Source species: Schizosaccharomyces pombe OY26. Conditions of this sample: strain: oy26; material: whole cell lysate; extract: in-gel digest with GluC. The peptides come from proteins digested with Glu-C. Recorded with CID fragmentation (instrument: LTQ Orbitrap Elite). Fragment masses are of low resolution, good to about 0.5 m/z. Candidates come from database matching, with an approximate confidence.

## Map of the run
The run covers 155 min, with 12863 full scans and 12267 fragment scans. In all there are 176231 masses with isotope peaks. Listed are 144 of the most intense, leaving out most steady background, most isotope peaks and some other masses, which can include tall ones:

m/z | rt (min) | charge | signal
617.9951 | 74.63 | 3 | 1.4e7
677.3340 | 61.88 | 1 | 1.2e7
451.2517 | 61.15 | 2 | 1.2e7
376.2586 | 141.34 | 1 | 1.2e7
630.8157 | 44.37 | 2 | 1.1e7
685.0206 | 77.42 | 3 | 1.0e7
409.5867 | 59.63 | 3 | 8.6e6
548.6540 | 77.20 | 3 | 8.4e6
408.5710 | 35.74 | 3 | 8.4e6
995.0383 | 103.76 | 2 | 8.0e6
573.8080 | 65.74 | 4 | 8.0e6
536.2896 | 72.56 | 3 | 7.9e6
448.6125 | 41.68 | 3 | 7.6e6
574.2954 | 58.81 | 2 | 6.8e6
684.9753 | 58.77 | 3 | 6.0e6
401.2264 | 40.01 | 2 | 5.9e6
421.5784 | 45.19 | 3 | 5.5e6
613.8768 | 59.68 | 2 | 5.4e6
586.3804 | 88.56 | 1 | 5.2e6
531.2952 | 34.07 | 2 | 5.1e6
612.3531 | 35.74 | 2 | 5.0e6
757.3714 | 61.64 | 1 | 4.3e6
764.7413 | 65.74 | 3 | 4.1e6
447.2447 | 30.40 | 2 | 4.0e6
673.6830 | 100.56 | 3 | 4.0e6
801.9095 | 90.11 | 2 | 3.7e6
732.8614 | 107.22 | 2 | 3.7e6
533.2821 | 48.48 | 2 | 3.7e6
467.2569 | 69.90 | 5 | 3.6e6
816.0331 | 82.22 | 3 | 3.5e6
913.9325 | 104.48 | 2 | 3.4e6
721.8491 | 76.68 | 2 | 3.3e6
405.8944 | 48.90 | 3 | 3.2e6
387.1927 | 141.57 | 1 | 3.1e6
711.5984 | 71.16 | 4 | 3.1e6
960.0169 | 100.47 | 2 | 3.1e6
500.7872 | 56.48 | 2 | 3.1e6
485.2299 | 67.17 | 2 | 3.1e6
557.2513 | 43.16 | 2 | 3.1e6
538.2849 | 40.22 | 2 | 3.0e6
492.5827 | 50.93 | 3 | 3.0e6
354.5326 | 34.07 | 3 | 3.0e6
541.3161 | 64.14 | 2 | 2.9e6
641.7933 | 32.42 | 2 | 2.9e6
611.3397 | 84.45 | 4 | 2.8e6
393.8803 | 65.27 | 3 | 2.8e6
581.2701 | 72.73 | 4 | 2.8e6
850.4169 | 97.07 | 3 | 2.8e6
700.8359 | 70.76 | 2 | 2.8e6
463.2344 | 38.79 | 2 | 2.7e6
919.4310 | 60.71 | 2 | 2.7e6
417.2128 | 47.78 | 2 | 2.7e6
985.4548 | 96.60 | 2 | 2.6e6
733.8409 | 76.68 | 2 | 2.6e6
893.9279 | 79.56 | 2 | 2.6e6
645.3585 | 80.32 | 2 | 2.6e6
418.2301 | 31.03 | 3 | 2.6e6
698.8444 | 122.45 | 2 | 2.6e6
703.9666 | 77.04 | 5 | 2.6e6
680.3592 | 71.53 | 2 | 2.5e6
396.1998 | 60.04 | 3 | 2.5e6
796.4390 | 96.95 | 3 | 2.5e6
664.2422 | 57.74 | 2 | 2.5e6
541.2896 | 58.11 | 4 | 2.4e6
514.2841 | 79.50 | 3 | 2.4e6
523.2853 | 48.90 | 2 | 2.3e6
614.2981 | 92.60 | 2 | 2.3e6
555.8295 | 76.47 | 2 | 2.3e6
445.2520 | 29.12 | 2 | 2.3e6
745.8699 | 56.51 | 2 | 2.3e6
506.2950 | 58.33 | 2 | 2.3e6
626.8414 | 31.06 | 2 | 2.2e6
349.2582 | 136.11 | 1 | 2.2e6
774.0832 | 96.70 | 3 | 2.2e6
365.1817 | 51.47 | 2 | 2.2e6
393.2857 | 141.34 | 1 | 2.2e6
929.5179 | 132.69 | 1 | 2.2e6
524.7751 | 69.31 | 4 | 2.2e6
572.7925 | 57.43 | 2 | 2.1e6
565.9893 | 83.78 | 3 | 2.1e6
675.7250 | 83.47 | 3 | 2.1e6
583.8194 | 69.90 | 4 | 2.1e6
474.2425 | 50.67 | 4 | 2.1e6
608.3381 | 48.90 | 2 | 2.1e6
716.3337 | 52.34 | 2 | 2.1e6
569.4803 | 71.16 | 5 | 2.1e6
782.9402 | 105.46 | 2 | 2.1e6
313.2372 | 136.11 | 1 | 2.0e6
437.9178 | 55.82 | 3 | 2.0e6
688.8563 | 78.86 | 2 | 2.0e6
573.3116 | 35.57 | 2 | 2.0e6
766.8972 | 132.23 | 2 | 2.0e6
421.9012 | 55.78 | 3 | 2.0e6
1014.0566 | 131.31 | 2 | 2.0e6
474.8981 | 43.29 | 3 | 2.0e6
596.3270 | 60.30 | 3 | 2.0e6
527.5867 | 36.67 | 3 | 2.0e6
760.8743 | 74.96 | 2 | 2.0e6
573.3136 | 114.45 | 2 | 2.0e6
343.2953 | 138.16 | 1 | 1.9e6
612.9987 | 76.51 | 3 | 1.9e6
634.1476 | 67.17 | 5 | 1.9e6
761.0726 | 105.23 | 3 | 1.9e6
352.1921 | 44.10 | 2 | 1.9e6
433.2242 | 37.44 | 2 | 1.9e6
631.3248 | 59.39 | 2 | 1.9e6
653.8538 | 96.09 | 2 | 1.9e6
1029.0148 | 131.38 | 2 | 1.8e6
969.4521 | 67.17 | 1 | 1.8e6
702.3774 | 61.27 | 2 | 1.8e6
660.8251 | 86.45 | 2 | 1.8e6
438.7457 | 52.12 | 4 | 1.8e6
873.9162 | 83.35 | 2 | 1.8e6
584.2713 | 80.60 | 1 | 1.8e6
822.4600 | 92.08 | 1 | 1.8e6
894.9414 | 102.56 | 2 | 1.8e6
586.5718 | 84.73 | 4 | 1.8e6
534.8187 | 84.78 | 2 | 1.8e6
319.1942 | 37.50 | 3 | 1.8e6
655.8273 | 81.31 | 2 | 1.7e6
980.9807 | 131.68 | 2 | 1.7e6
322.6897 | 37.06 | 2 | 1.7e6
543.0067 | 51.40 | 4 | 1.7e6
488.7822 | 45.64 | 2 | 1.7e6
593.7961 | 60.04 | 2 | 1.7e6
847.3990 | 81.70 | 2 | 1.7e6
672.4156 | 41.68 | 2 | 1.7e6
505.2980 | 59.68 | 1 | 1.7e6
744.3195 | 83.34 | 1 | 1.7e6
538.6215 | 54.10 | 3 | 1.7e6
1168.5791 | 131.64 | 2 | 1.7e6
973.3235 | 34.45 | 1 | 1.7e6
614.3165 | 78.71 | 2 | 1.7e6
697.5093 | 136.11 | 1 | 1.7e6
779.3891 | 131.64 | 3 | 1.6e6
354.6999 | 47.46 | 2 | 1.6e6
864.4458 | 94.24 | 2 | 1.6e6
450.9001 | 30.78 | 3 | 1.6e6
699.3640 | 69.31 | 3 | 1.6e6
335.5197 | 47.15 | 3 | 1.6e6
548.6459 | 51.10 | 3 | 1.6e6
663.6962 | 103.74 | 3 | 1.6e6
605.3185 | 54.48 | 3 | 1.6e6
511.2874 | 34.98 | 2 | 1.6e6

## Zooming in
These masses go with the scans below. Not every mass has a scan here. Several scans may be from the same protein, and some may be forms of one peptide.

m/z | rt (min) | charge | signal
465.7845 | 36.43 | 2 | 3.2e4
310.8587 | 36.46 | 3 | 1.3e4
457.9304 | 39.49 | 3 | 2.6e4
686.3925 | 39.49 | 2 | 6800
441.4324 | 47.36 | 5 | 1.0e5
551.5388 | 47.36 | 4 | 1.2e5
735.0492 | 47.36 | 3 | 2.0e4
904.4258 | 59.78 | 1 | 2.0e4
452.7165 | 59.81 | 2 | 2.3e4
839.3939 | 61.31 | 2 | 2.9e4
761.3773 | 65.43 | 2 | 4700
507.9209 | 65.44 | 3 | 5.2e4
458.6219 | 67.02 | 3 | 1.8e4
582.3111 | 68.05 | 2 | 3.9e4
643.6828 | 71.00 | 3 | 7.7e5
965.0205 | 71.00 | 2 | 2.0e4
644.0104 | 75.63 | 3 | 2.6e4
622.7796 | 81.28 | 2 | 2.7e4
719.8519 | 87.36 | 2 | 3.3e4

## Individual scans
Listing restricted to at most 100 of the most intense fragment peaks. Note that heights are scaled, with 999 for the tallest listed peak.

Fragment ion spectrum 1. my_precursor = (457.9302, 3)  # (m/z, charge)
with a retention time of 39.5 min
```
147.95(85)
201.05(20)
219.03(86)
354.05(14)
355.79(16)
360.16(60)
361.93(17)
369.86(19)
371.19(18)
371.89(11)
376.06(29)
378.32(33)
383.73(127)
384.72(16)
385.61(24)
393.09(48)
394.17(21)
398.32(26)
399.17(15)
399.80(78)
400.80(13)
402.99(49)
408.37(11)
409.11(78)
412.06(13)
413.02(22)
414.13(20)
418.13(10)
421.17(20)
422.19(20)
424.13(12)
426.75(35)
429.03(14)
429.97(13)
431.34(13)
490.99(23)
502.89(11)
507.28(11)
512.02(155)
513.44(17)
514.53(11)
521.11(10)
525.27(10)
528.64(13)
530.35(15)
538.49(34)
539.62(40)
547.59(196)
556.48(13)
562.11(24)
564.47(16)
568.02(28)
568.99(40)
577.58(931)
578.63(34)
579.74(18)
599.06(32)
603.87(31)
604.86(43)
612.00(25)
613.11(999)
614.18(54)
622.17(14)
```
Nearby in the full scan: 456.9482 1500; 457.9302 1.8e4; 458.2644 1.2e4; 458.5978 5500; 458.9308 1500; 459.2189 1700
Best match: RLKQSKPALMAE [95%]
Source protein: Multifunctional tryptophan biosynthesis protein (trp1, Q92370)
Fragment assignments: 147.95 [y1+ +E], 219.03 [y2+ +A], 398.32 [b3+ +RLK], 512.02 [b9++], 577.58 [b10++ +M], 613.11 [b11++ +A]

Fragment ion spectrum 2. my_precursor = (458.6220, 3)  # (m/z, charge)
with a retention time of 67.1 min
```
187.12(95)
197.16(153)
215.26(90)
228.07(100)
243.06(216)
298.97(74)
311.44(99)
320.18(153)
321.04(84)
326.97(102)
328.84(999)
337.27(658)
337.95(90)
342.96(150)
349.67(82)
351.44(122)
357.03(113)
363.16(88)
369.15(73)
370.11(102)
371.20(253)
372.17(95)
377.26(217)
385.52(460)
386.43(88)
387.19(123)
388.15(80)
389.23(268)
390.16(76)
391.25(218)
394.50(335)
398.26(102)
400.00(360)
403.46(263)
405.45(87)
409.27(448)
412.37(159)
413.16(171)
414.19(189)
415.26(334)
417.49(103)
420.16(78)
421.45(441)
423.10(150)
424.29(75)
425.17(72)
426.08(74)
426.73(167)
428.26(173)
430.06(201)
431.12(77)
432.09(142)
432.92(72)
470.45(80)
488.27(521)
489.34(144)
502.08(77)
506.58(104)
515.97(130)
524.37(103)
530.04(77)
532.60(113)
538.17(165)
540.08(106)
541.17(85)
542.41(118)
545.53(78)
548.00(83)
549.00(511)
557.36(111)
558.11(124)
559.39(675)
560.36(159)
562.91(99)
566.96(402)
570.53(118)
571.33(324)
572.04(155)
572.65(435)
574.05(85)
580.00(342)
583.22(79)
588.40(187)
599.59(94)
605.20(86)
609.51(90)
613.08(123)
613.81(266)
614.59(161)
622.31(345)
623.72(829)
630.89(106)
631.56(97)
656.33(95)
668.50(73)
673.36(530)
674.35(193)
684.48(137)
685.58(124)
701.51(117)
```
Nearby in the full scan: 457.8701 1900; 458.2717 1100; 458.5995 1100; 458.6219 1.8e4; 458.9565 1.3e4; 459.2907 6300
Best match: KIKAFINAVKEL [99%]
Source protein: Multifunctional tryptophan biosynthesis protein (trp1, Q92370)
Fragment assignments: 389.23 [y3+ +KEL], 488.27 [y4+ +V], 559.39 [y5+ +A], 673.36 [y6+ +N], 337.27 [y6++], 566.96 [y10++], 623.72 [y11++ +I], 588.40 [b5+], 701.51 [b6+ +I], 351.44 [b6++], 557.36 [b10++], 622.31 [b11++ +E], 415.26 [b11+++], 390.16 [y3+ isotope], 489.34 [y4+ isotope], 560.36 [y5+ isotope], 674.35 [y6+ isotope]

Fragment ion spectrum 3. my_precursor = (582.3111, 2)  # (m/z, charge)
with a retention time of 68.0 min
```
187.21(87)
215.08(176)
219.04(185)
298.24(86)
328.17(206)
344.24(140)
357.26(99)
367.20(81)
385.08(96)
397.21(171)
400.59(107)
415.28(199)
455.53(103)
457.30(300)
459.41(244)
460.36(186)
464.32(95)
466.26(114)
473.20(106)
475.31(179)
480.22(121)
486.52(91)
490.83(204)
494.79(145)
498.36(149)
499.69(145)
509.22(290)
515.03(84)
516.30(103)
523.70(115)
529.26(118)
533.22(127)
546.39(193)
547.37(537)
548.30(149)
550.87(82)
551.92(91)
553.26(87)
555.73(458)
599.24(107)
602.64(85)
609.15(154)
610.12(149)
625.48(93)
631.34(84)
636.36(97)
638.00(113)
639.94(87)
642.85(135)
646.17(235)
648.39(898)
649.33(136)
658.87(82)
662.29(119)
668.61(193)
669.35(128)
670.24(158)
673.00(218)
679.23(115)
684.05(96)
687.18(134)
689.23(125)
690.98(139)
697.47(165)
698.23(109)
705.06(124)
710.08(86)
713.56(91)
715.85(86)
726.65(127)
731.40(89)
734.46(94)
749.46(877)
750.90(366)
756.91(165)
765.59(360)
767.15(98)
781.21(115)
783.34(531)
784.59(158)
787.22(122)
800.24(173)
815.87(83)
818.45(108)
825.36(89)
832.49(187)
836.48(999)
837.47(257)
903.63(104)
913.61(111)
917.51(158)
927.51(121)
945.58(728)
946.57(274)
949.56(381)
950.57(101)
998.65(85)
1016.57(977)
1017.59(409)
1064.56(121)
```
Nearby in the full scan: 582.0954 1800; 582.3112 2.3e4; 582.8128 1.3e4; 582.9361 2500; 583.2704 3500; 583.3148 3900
Best match: VDLSTTSKLAE [99%]
Source protein: Multifunctional tryptophan biosynthesis protein (trp1, Q92370)
Fragment assignments: 460.36 [y4+], 547.37 [y5+ +S], 648.39 [y6+ +T], 749.46 [y7+ +T], 836.48 [y8+ +S], 949.56 [y9+ +L], 1064.56 [y10+ +D], 215.08 [b2+ +VD], 328.17 [b3+ +L], 415.28 [b4+ +S], 516.30 [b5+ +T], 832.49 [b8+ +TSK], 945.58 [b9+ +L], 1016.57 [b10+ +A], 631.34 [y6-NH3+], 731.40 [y7-H2O+], 818.45 [y8-H2O+], 397.21 [b4-H2O+], 927.51 [b9-H2O+], 187.21 [a2+], 548.30 [y5+ isotope], 649.33 [y6+ isotope], 837.47 [y8+ isotope], 946.57 [b9+ isotope], 950.57 [y9+ isotope], 1017.59 [b10+ isotope]

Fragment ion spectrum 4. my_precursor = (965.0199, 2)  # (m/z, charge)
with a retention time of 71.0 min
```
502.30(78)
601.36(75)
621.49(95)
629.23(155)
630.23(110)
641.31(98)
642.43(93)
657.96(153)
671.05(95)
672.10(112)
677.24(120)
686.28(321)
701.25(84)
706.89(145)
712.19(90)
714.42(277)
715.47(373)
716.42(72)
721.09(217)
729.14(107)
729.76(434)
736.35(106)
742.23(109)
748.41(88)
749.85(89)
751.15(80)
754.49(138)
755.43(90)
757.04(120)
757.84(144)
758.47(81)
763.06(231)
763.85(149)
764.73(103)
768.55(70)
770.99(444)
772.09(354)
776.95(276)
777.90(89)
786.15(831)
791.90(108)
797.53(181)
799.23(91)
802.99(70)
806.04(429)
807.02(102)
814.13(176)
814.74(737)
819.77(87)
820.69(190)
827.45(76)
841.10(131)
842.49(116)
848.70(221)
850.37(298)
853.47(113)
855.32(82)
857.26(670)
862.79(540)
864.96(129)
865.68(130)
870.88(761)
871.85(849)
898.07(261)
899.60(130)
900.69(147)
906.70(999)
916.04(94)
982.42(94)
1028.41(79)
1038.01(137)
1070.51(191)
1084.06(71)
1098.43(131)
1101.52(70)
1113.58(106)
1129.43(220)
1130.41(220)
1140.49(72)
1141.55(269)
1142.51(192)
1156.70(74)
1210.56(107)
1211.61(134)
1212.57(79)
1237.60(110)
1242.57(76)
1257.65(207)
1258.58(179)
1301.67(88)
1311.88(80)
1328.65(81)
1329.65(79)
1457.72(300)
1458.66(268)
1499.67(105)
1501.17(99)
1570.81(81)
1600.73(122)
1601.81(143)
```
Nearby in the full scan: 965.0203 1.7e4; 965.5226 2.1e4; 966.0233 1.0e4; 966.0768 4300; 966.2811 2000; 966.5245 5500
Best match: SLKTGNAGARNAC(+57.02)GVIGIAV [99%]
Source protein: Superoxide dismutase [Cu-Zn] (sod1, P28758)
Fragment assignments: 1129.43 [y11+], 1257.65 [y13+ +GA], 1328.65 [y14+ +A], 1499.67 [y16+ +GN], 1600.73 [y17+ +T], 864.96 [y18++ +K], 601.36 [b6+], 1070.51 [b11+], 1141.55 [b12+ +A], 1301.67 [b13+ +C(+57.02)], 1457.72 [b15+ +GV], 1570.81 [b16+ +I], 786.15 [b16++], 814.74 [b17++ +G], 870.88 [b18++ +I], 906.70 [b19++ +A], 712.19 [b8-NH3+], 1142.51 [b12+ isotope], 1258.58 [y13+ isotope], 1329.65 [y14+ isotope], 1458.66 [b15+ isotope], 1601.81 [y17+ isotope]

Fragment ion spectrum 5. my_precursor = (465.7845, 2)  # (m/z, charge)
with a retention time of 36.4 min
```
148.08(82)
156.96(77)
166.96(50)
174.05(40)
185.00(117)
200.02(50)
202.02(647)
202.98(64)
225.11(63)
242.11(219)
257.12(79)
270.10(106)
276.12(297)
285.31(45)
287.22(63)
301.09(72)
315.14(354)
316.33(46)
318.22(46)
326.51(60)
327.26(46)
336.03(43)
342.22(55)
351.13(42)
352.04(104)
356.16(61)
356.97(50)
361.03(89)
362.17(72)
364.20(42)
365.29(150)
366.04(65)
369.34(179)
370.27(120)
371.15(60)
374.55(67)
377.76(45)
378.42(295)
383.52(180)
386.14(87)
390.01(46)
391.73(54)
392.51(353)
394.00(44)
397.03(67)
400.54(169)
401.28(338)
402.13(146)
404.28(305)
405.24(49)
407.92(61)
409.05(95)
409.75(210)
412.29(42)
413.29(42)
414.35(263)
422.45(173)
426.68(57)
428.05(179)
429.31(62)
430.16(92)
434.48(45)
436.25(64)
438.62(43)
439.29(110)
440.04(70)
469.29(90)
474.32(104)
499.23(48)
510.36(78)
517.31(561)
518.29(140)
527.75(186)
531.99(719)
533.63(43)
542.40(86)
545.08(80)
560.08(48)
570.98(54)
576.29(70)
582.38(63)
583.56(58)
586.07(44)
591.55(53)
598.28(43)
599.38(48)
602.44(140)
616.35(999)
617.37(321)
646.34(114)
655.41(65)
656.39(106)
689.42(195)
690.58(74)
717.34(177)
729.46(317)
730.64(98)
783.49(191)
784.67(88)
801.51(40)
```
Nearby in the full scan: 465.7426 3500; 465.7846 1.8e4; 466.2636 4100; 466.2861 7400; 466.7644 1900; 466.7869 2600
Best match: SNIVLKKE [99%]
Source protein: Probable dihydroorotase (ura2, Q9UTI0)
Fragment assignments: 148.08 [y1+ +E], 276.12 [y2+ +K], 404.28 [y3+ +K], 517.31 [y4+ +L], 616.35 [y5+ +V], 729.46 [y6+ +I], 365.29 [y6++], 422.45 [y7++ +N], 202.02 [b2+ +SN], 315.14 [b3+ +I], 414.35 [b4+ +V], 655.41 [b6+ +LK], 783.49 [b7+ +K], 392.51 [b7++], 599.38 [y5-NH3+], 185.00 [b2-NH3+], 510.36 [b5-NH3+], 174.05 [a2+], 287.22 [a3+], 405.24 [y3+ isotope], 518.29 [y4+ isotope], 617.37 [y5+ isotope], 730.64 [y6+ isotope], 784.67 [b7+ isotope]

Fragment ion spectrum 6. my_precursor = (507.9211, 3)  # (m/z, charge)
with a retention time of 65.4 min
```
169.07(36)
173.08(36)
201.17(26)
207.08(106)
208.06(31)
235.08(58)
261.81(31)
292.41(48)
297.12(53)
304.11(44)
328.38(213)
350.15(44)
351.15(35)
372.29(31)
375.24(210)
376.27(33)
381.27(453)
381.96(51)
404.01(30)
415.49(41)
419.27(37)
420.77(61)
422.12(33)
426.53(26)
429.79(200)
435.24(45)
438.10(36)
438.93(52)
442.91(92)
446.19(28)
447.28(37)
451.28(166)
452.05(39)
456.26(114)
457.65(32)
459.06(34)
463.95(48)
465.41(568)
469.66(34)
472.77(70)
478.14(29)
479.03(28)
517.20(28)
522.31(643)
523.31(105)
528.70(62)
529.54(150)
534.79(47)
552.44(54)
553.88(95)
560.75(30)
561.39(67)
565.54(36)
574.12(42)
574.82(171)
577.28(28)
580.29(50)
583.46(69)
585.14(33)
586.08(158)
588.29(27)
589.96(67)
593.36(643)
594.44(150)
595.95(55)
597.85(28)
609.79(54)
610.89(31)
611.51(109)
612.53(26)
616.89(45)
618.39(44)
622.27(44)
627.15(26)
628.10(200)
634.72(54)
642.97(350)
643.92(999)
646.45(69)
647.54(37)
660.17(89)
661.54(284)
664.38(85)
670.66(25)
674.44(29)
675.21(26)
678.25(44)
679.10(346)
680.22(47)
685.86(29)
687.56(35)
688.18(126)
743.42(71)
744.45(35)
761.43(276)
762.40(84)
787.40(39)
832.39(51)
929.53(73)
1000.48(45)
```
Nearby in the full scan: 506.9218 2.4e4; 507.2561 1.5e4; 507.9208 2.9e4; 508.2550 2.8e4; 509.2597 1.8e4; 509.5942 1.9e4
Best match: SLMRASDPAAFARE [99%]
Source protein: Multifunctional tryptophan biosynthesis protein (trp1, Q92370)
Fragment assignments: 375.24 [y3+ +ARE], 522.31 [y4+ +F], 593.36 [y5+ +A], 664.38 [y6+ +A], 661.54 [y12++], 201.17 [b2+ +SL], 929.53 [b9+], 465.41 [b9++], 1000.48 [b10+ +A], 688.18 [b13++ +FAR], 456.26 [b9-H2O++], 679.10 [b13-H2O++], 381.27 [y7++ or b7++], 429.79 [b8++ or y8-H2O++], 761.43 [y7+ or b7+], 376.27 [y3+ isotope], 523.31 [y4+ isotope], 594.44 [y5+ isotope]

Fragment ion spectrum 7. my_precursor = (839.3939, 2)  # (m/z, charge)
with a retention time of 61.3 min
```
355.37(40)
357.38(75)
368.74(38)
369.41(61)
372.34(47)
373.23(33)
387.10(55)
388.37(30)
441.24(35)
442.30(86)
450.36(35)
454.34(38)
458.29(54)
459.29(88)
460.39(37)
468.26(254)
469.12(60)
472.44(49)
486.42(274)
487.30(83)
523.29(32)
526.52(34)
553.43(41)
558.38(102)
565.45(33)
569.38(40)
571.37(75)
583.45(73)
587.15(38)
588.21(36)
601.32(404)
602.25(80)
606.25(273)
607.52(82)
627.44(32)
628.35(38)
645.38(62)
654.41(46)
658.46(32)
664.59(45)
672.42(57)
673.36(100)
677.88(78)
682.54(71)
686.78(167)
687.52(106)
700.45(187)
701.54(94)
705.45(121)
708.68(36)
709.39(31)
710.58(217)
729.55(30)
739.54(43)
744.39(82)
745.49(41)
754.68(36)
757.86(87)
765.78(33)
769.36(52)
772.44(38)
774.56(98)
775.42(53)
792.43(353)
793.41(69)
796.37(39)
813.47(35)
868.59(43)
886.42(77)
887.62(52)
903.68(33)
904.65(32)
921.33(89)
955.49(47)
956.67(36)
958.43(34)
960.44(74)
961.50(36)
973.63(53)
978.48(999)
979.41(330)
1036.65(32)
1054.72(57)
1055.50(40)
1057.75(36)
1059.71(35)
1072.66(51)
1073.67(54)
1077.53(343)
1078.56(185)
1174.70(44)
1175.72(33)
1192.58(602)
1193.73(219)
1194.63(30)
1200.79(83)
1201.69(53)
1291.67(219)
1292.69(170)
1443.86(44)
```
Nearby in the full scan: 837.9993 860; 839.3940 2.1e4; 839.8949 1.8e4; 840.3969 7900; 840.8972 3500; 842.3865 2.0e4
Best match: (+42.01)-SEKVDVGESVKGDASE [99%]
Source protein: Multifunctional tryptophan biosynthesis protein (trp1, Q92370)
Fragment assignments: 606.25 [y6+], 705.45 [y7+ +V], 792.43 [y8+ +S], 921.33 [y9+ +E], 978.48 [y10+ +G], 1077.53 [y11+ +V], 1192.58 [y12+ +D], 1291.67 [y13+ +V], 710.58 [y14++ +K], 486.42 [b4+], 601.32 [b5+ +D], 700.45 [b6+ +V], 886.42 [b8+ +GE], 973.63 [b9+ +S], 1072.66 [b10+ +V], 1200.79 [b11+ +K], 686.78 [b13++ +GD], 1443.86 [b14+ +A], 960.44 [y10-H2O+], 468.26 [b4-H2O+], 955.49 [b9-H2O+], 458.29 [a4+], 672.42 [a6+], 469.12 [b4-H2O+ isotope], 487.30 [b4+ isotope], 602.25 [b5+ isotope], 701.54 [b6+ isotope], 793.41 [y8+ isotope], 887.62 [b8+ isotope], 956.67 [b9-H2O+ isotope], 979.41 [y10+ isotope], 1078.56 [y11+ isotope], 1193.73 [y12+ isotope], 1201.69 [b11+ isotope], 1292.69 [y13+ isotope]

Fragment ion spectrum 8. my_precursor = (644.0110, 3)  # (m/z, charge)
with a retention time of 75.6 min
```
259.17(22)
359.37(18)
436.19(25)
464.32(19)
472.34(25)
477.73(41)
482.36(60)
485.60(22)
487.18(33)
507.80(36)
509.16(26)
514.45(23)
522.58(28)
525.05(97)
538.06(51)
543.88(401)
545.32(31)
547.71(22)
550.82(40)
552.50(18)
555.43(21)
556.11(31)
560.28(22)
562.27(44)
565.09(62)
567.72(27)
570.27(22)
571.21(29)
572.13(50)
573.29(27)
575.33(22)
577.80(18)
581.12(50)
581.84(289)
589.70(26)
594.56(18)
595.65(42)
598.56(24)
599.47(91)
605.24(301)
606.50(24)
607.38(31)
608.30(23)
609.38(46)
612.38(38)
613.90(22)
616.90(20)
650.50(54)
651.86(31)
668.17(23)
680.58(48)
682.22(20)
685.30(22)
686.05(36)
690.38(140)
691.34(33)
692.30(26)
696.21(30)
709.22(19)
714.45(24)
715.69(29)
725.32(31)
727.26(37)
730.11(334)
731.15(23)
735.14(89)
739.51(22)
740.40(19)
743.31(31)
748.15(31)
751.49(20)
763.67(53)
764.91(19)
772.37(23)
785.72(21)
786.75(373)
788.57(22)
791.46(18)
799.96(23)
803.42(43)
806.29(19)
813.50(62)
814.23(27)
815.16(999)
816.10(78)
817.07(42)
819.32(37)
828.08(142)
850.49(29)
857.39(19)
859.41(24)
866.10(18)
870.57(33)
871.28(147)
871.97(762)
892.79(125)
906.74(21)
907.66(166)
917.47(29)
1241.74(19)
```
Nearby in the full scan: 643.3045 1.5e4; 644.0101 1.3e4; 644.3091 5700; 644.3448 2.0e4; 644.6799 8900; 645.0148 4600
Best match: SLKTGNAGARN(+0.98)AC(+57.02)GVIGIAV [85%] or SLKTGN(+0.98)AGARNAC(+57.02)GVIGIAV [10%]
The doubt is over which residue is modified.
Source protein: Superoxide dismutase [Cu-Zn] (sod1, P28758)
Fragment assignments (best match): 472.34 [y5+], 788.57 [y8+ +C(+57.02)GV], 859.41 [y9+ +A], 730.11 [b15++], 786.75 [b16++ +I], 525.05 [b16+++], 815.16 [b17++ +G], 543.88 [b17+++], 871.28 [b18++ +I], 605.24 [b19+++ +A], 599.47 [b19-NH3+++ or b19-H2O+++]

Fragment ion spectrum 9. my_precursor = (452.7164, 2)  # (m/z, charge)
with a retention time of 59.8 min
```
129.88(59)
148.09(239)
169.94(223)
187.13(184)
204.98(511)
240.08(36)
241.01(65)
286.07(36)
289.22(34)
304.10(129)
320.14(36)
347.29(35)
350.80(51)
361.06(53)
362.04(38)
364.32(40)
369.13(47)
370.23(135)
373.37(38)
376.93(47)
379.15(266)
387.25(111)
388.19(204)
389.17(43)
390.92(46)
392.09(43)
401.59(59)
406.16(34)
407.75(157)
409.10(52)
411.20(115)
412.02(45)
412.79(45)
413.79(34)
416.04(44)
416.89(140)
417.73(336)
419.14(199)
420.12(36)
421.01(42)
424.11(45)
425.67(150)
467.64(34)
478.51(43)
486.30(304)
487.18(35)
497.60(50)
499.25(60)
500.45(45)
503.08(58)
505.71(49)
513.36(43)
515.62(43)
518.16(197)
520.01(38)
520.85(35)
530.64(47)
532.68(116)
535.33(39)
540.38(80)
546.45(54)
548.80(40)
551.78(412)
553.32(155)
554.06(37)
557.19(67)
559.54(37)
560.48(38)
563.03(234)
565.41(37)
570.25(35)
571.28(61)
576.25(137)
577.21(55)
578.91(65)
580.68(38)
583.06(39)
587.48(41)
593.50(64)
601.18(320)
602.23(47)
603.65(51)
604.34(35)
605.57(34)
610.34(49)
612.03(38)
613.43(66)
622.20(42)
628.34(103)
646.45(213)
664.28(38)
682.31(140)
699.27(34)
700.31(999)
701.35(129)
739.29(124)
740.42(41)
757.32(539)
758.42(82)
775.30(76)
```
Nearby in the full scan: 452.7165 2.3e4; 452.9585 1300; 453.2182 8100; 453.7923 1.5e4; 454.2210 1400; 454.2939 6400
Compared with scan 7, this peptide measures about 773.36 Da lighter. Shared peaks include that scan's b4+, b5+ and b6+. Shifted by that mass: that scan's y9+ to 148.09 (y1+ here), y10+ to 204.98 (y2+ here), y11+ to 304.10 (y3+ here), y12+ to 419.14 (y4+ here), y13+ to 518.16 (y5+ here).
Best match: (+42.01)-SEKVDVGE [99%]
Source protein: Multifunctional tryptophan biosynthesis protein (trp1, Q92370)
Fragment assignments: 148.09 [y1+ +E], 204.98 [y2+ +G], 304.10 [y3+ +V], 419.14 [y4+ +D], 518.16 [y5+ +V], 775.30 [y7+ +EK], 388.19 [y7++], 387.25 [b3+ +(+42.01)-SEK], 486.30 [b4+ +V], 601.18 [b5+ +D], 700.31 [b6+ +V], 757.32 [b7+ +G], 286.07 [y3-H2O+], 241.01 [b2-H2O+], 369.13 [b3-H2O+], 682.31 [b6-H2O+], 739.29 [b7-H2O+], 370.23 [b3-NH3+ or b7-H2O++], 379.15 [b7++ or y7-H2O++], 420.12 [y4+ isotope], 487.18 [b4+ isotope], 602.23 [b5+ isotope], 701.35 [b6+ isotope], 740.42 [b7-H2O+ isotope], 758.42 [b7+ isotope]

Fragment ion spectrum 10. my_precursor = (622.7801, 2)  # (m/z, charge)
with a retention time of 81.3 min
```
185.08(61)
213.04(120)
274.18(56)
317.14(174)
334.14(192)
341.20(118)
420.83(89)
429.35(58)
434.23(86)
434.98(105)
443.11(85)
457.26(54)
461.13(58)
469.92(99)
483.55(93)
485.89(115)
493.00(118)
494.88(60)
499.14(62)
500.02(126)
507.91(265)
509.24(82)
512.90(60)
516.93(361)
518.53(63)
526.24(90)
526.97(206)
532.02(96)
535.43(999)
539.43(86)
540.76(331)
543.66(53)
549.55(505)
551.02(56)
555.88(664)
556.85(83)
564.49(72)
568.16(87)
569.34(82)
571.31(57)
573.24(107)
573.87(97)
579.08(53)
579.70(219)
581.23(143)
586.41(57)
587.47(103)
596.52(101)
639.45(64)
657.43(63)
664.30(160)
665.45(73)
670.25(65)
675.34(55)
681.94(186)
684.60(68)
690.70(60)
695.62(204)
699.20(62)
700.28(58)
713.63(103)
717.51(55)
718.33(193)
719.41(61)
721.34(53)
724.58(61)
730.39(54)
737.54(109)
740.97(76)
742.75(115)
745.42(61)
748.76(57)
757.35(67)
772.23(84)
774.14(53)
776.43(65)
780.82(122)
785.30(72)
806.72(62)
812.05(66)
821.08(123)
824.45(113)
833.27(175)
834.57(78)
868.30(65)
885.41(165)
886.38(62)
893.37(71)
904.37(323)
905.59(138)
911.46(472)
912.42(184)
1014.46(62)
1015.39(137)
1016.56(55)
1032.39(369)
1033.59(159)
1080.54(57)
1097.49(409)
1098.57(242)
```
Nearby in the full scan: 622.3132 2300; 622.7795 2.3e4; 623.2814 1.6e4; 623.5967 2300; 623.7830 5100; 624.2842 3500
Best match: VLQWHC(+57.02)SWE [99%]
Source protein: Probable dihydroorotase (ura2, Q9UTI0)
Fragment assignments: 334.14 [y2+ +WE], 581.23 [y4+ +C(+57.02)S], 718.33 [y5+ +H], 904.37 [y6+ +W], 1032.39 [y7+ +Q], 516.93 [y7++], 573.24 [y8++ +L], 213.04 [b2+ +VL], 341.20 [b3+ +Q], 664.30 [b5+ +WH], 824.45 [b6+ +C(+57.02)], 911.46 [b7+ +S], 1097.49 [b8+ +W], 549.55 [b8++], 1014.46 [y7-H2O+], 1015.39 [y7-NH3+], 509.24 [b4-H2O+], 893.37 [b7-H2O+], 1080.54 [b8-NH3+], 185.08 [a2+], 665.45 [b5+ isotope], 719.41 [y5+ isotope], 912.42 [b7+ isotope], 1016.56 [y7-NH3+ isotope], 1033.59 [y7+ isotope], 1098.57 [b8+ isotope]

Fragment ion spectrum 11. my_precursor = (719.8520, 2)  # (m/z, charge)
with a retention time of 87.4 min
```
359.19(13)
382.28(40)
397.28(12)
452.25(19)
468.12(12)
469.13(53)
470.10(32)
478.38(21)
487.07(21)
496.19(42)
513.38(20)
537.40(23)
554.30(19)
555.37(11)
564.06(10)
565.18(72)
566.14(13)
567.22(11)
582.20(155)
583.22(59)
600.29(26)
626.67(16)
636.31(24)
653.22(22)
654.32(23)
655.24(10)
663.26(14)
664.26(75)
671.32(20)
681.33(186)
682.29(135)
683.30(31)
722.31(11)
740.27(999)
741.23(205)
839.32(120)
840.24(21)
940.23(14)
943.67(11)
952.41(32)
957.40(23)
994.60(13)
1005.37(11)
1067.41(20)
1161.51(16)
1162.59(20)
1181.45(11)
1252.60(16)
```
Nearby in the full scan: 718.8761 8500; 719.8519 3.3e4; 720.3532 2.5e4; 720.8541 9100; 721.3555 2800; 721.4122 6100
Best match: SVANDLVPFHPNE [99%]
Source protein: Probable dihydroorotase (ura2, Q9UTI0)
Fragment assignments: 496.19 [y4+], 740.27 [y6+ +PF], 839.32 [y7+ +V], 952.41 [y8+ +L], 1067.41 [y9+ +D], 487.07 [b5+], 600.29 [b6+ +L], 469.13 [b5-H2O+], 582.20 [b6-H2O+], 681.33 [b7-H2O+], 671.32 [a7+], 741.23 [y6+ isotope], 840.24 [y7+ isotope]

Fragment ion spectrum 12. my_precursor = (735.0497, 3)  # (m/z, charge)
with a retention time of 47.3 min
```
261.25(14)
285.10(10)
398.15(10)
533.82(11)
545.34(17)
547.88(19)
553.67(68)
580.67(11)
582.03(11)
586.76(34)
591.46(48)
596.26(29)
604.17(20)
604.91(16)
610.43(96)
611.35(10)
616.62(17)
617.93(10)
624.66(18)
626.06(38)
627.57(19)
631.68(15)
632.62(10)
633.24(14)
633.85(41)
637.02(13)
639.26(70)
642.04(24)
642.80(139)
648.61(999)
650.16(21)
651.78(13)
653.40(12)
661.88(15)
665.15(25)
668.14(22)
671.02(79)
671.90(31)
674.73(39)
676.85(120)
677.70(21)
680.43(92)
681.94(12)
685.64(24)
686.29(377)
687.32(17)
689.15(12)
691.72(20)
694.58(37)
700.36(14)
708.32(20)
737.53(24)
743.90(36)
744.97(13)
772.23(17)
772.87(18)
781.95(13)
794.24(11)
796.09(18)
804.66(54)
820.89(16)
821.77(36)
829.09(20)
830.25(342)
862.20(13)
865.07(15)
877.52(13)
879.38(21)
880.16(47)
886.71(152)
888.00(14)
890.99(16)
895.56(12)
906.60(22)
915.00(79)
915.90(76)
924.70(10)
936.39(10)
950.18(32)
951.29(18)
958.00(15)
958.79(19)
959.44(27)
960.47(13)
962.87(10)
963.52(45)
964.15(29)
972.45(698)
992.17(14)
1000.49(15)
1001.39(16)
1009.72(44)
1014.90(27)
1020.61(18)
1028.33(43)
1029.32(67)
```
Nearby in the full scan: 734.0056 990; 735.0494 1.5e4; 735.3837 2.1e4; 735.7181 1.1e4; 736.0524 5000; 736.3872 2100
Best match: GKTHGDRTAAVRHVGDLGNLE [99%]
Source protein: Superoxide dismutase [Cu-Zn] (sod1, P28758)
Fragment assignments: 804.66 [y15++], 1009.72 [y19++], 596.26 [b6+], 626.06 [b12++], 694.58 [b13++ +H], 743.90 [b14++ +V], 830.25 [b16++ +GD], 886.71 [b17++ +L], 915.00 [b18++ +G], 610.43 [b18+++], 972.45 [b19++ +N], 648.61 [b19+++], 686.29 [b20+++ +L], 642.80 [b19-NH3+++ or b19-H2O+++], 680.43 [b20-H2O+++ or b20-NH3+++]

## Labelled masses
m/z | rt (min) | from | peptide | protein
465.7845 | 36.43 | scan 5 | SNIVLKKE | ura2
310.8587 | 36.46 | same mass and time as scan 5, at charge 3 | SNIVLKKE | ura2
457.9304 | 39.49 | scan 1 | RLKQSKPALMAE | trp1
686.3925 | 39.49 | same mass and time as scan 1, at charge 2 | RLKQSKPALMAE | trp1
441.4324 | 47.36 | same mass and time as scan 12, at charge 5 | GKTHGDRTAAVRHVGDLGNLE | sod1
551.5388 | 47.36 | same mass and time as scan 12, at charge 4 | GKTHGDRTAAVRHVGDLGNLE | sod1
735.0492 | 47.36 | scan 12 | GKTHGDRTAAVRHVGDLGNLE | sod1
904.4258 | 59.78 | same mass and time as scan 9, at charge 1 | (+42.01)-SEKVDVGE | trp1
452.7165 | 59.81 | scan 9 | (+42.01)-SEKVDVGE | trp1
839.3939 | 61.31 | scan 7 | (+42.01)-SEKVDVGESVKGDASE | trp1
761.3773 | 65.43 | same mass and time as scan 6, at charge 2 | SLMRASDPAAFARE | trp1
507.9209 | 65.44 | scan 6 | SLMRASDPAAFARE | trp1
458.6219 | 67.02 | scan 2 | KIKAFINAVKEL | trp1
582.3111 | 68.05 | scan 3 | VDLSTTSKLAE | trp1
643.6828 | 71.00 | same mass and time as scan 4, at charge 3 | SLKTGNAGARNAC(+57.02)GVIGIAV | sod1
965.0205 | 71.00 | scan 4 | SLKTGNAGARNAC(+57.02)GVIGIAV | sod1
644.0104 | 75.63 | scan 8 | SLKTGNAGARN(+0.98)AC(+57.02)GVIGIAV (site uncertain) | sod1
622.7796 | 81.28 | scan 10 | VLQWHC(+57.02)SWE | ura2
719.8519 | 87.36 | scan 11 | SVANDLVPFHPNE | ura2

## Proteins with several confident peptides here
- Scans 1, 2, 3, 6, 7 and 9: 6 peptides of Multifunctional tryptophan biosynthesis protein (trp1, Q92370). These scans cover residues 2-17, 301-312, 458-468, 504-517 and 748-759 of its 759 residues.
- Scans 4, 8 and 12: 2 peptides of Superoxide dismutase [Cu-Zn] (sod1, P28758). These scans cover residues 69-89 and 135-154 of its 154 residues.
- Scans 5, 10 and 11: 3 peptides of Probable dihydroorotase (ura2, Q9UTI0). These scans cover residues 302-309 and 316-337 of its 337 residues.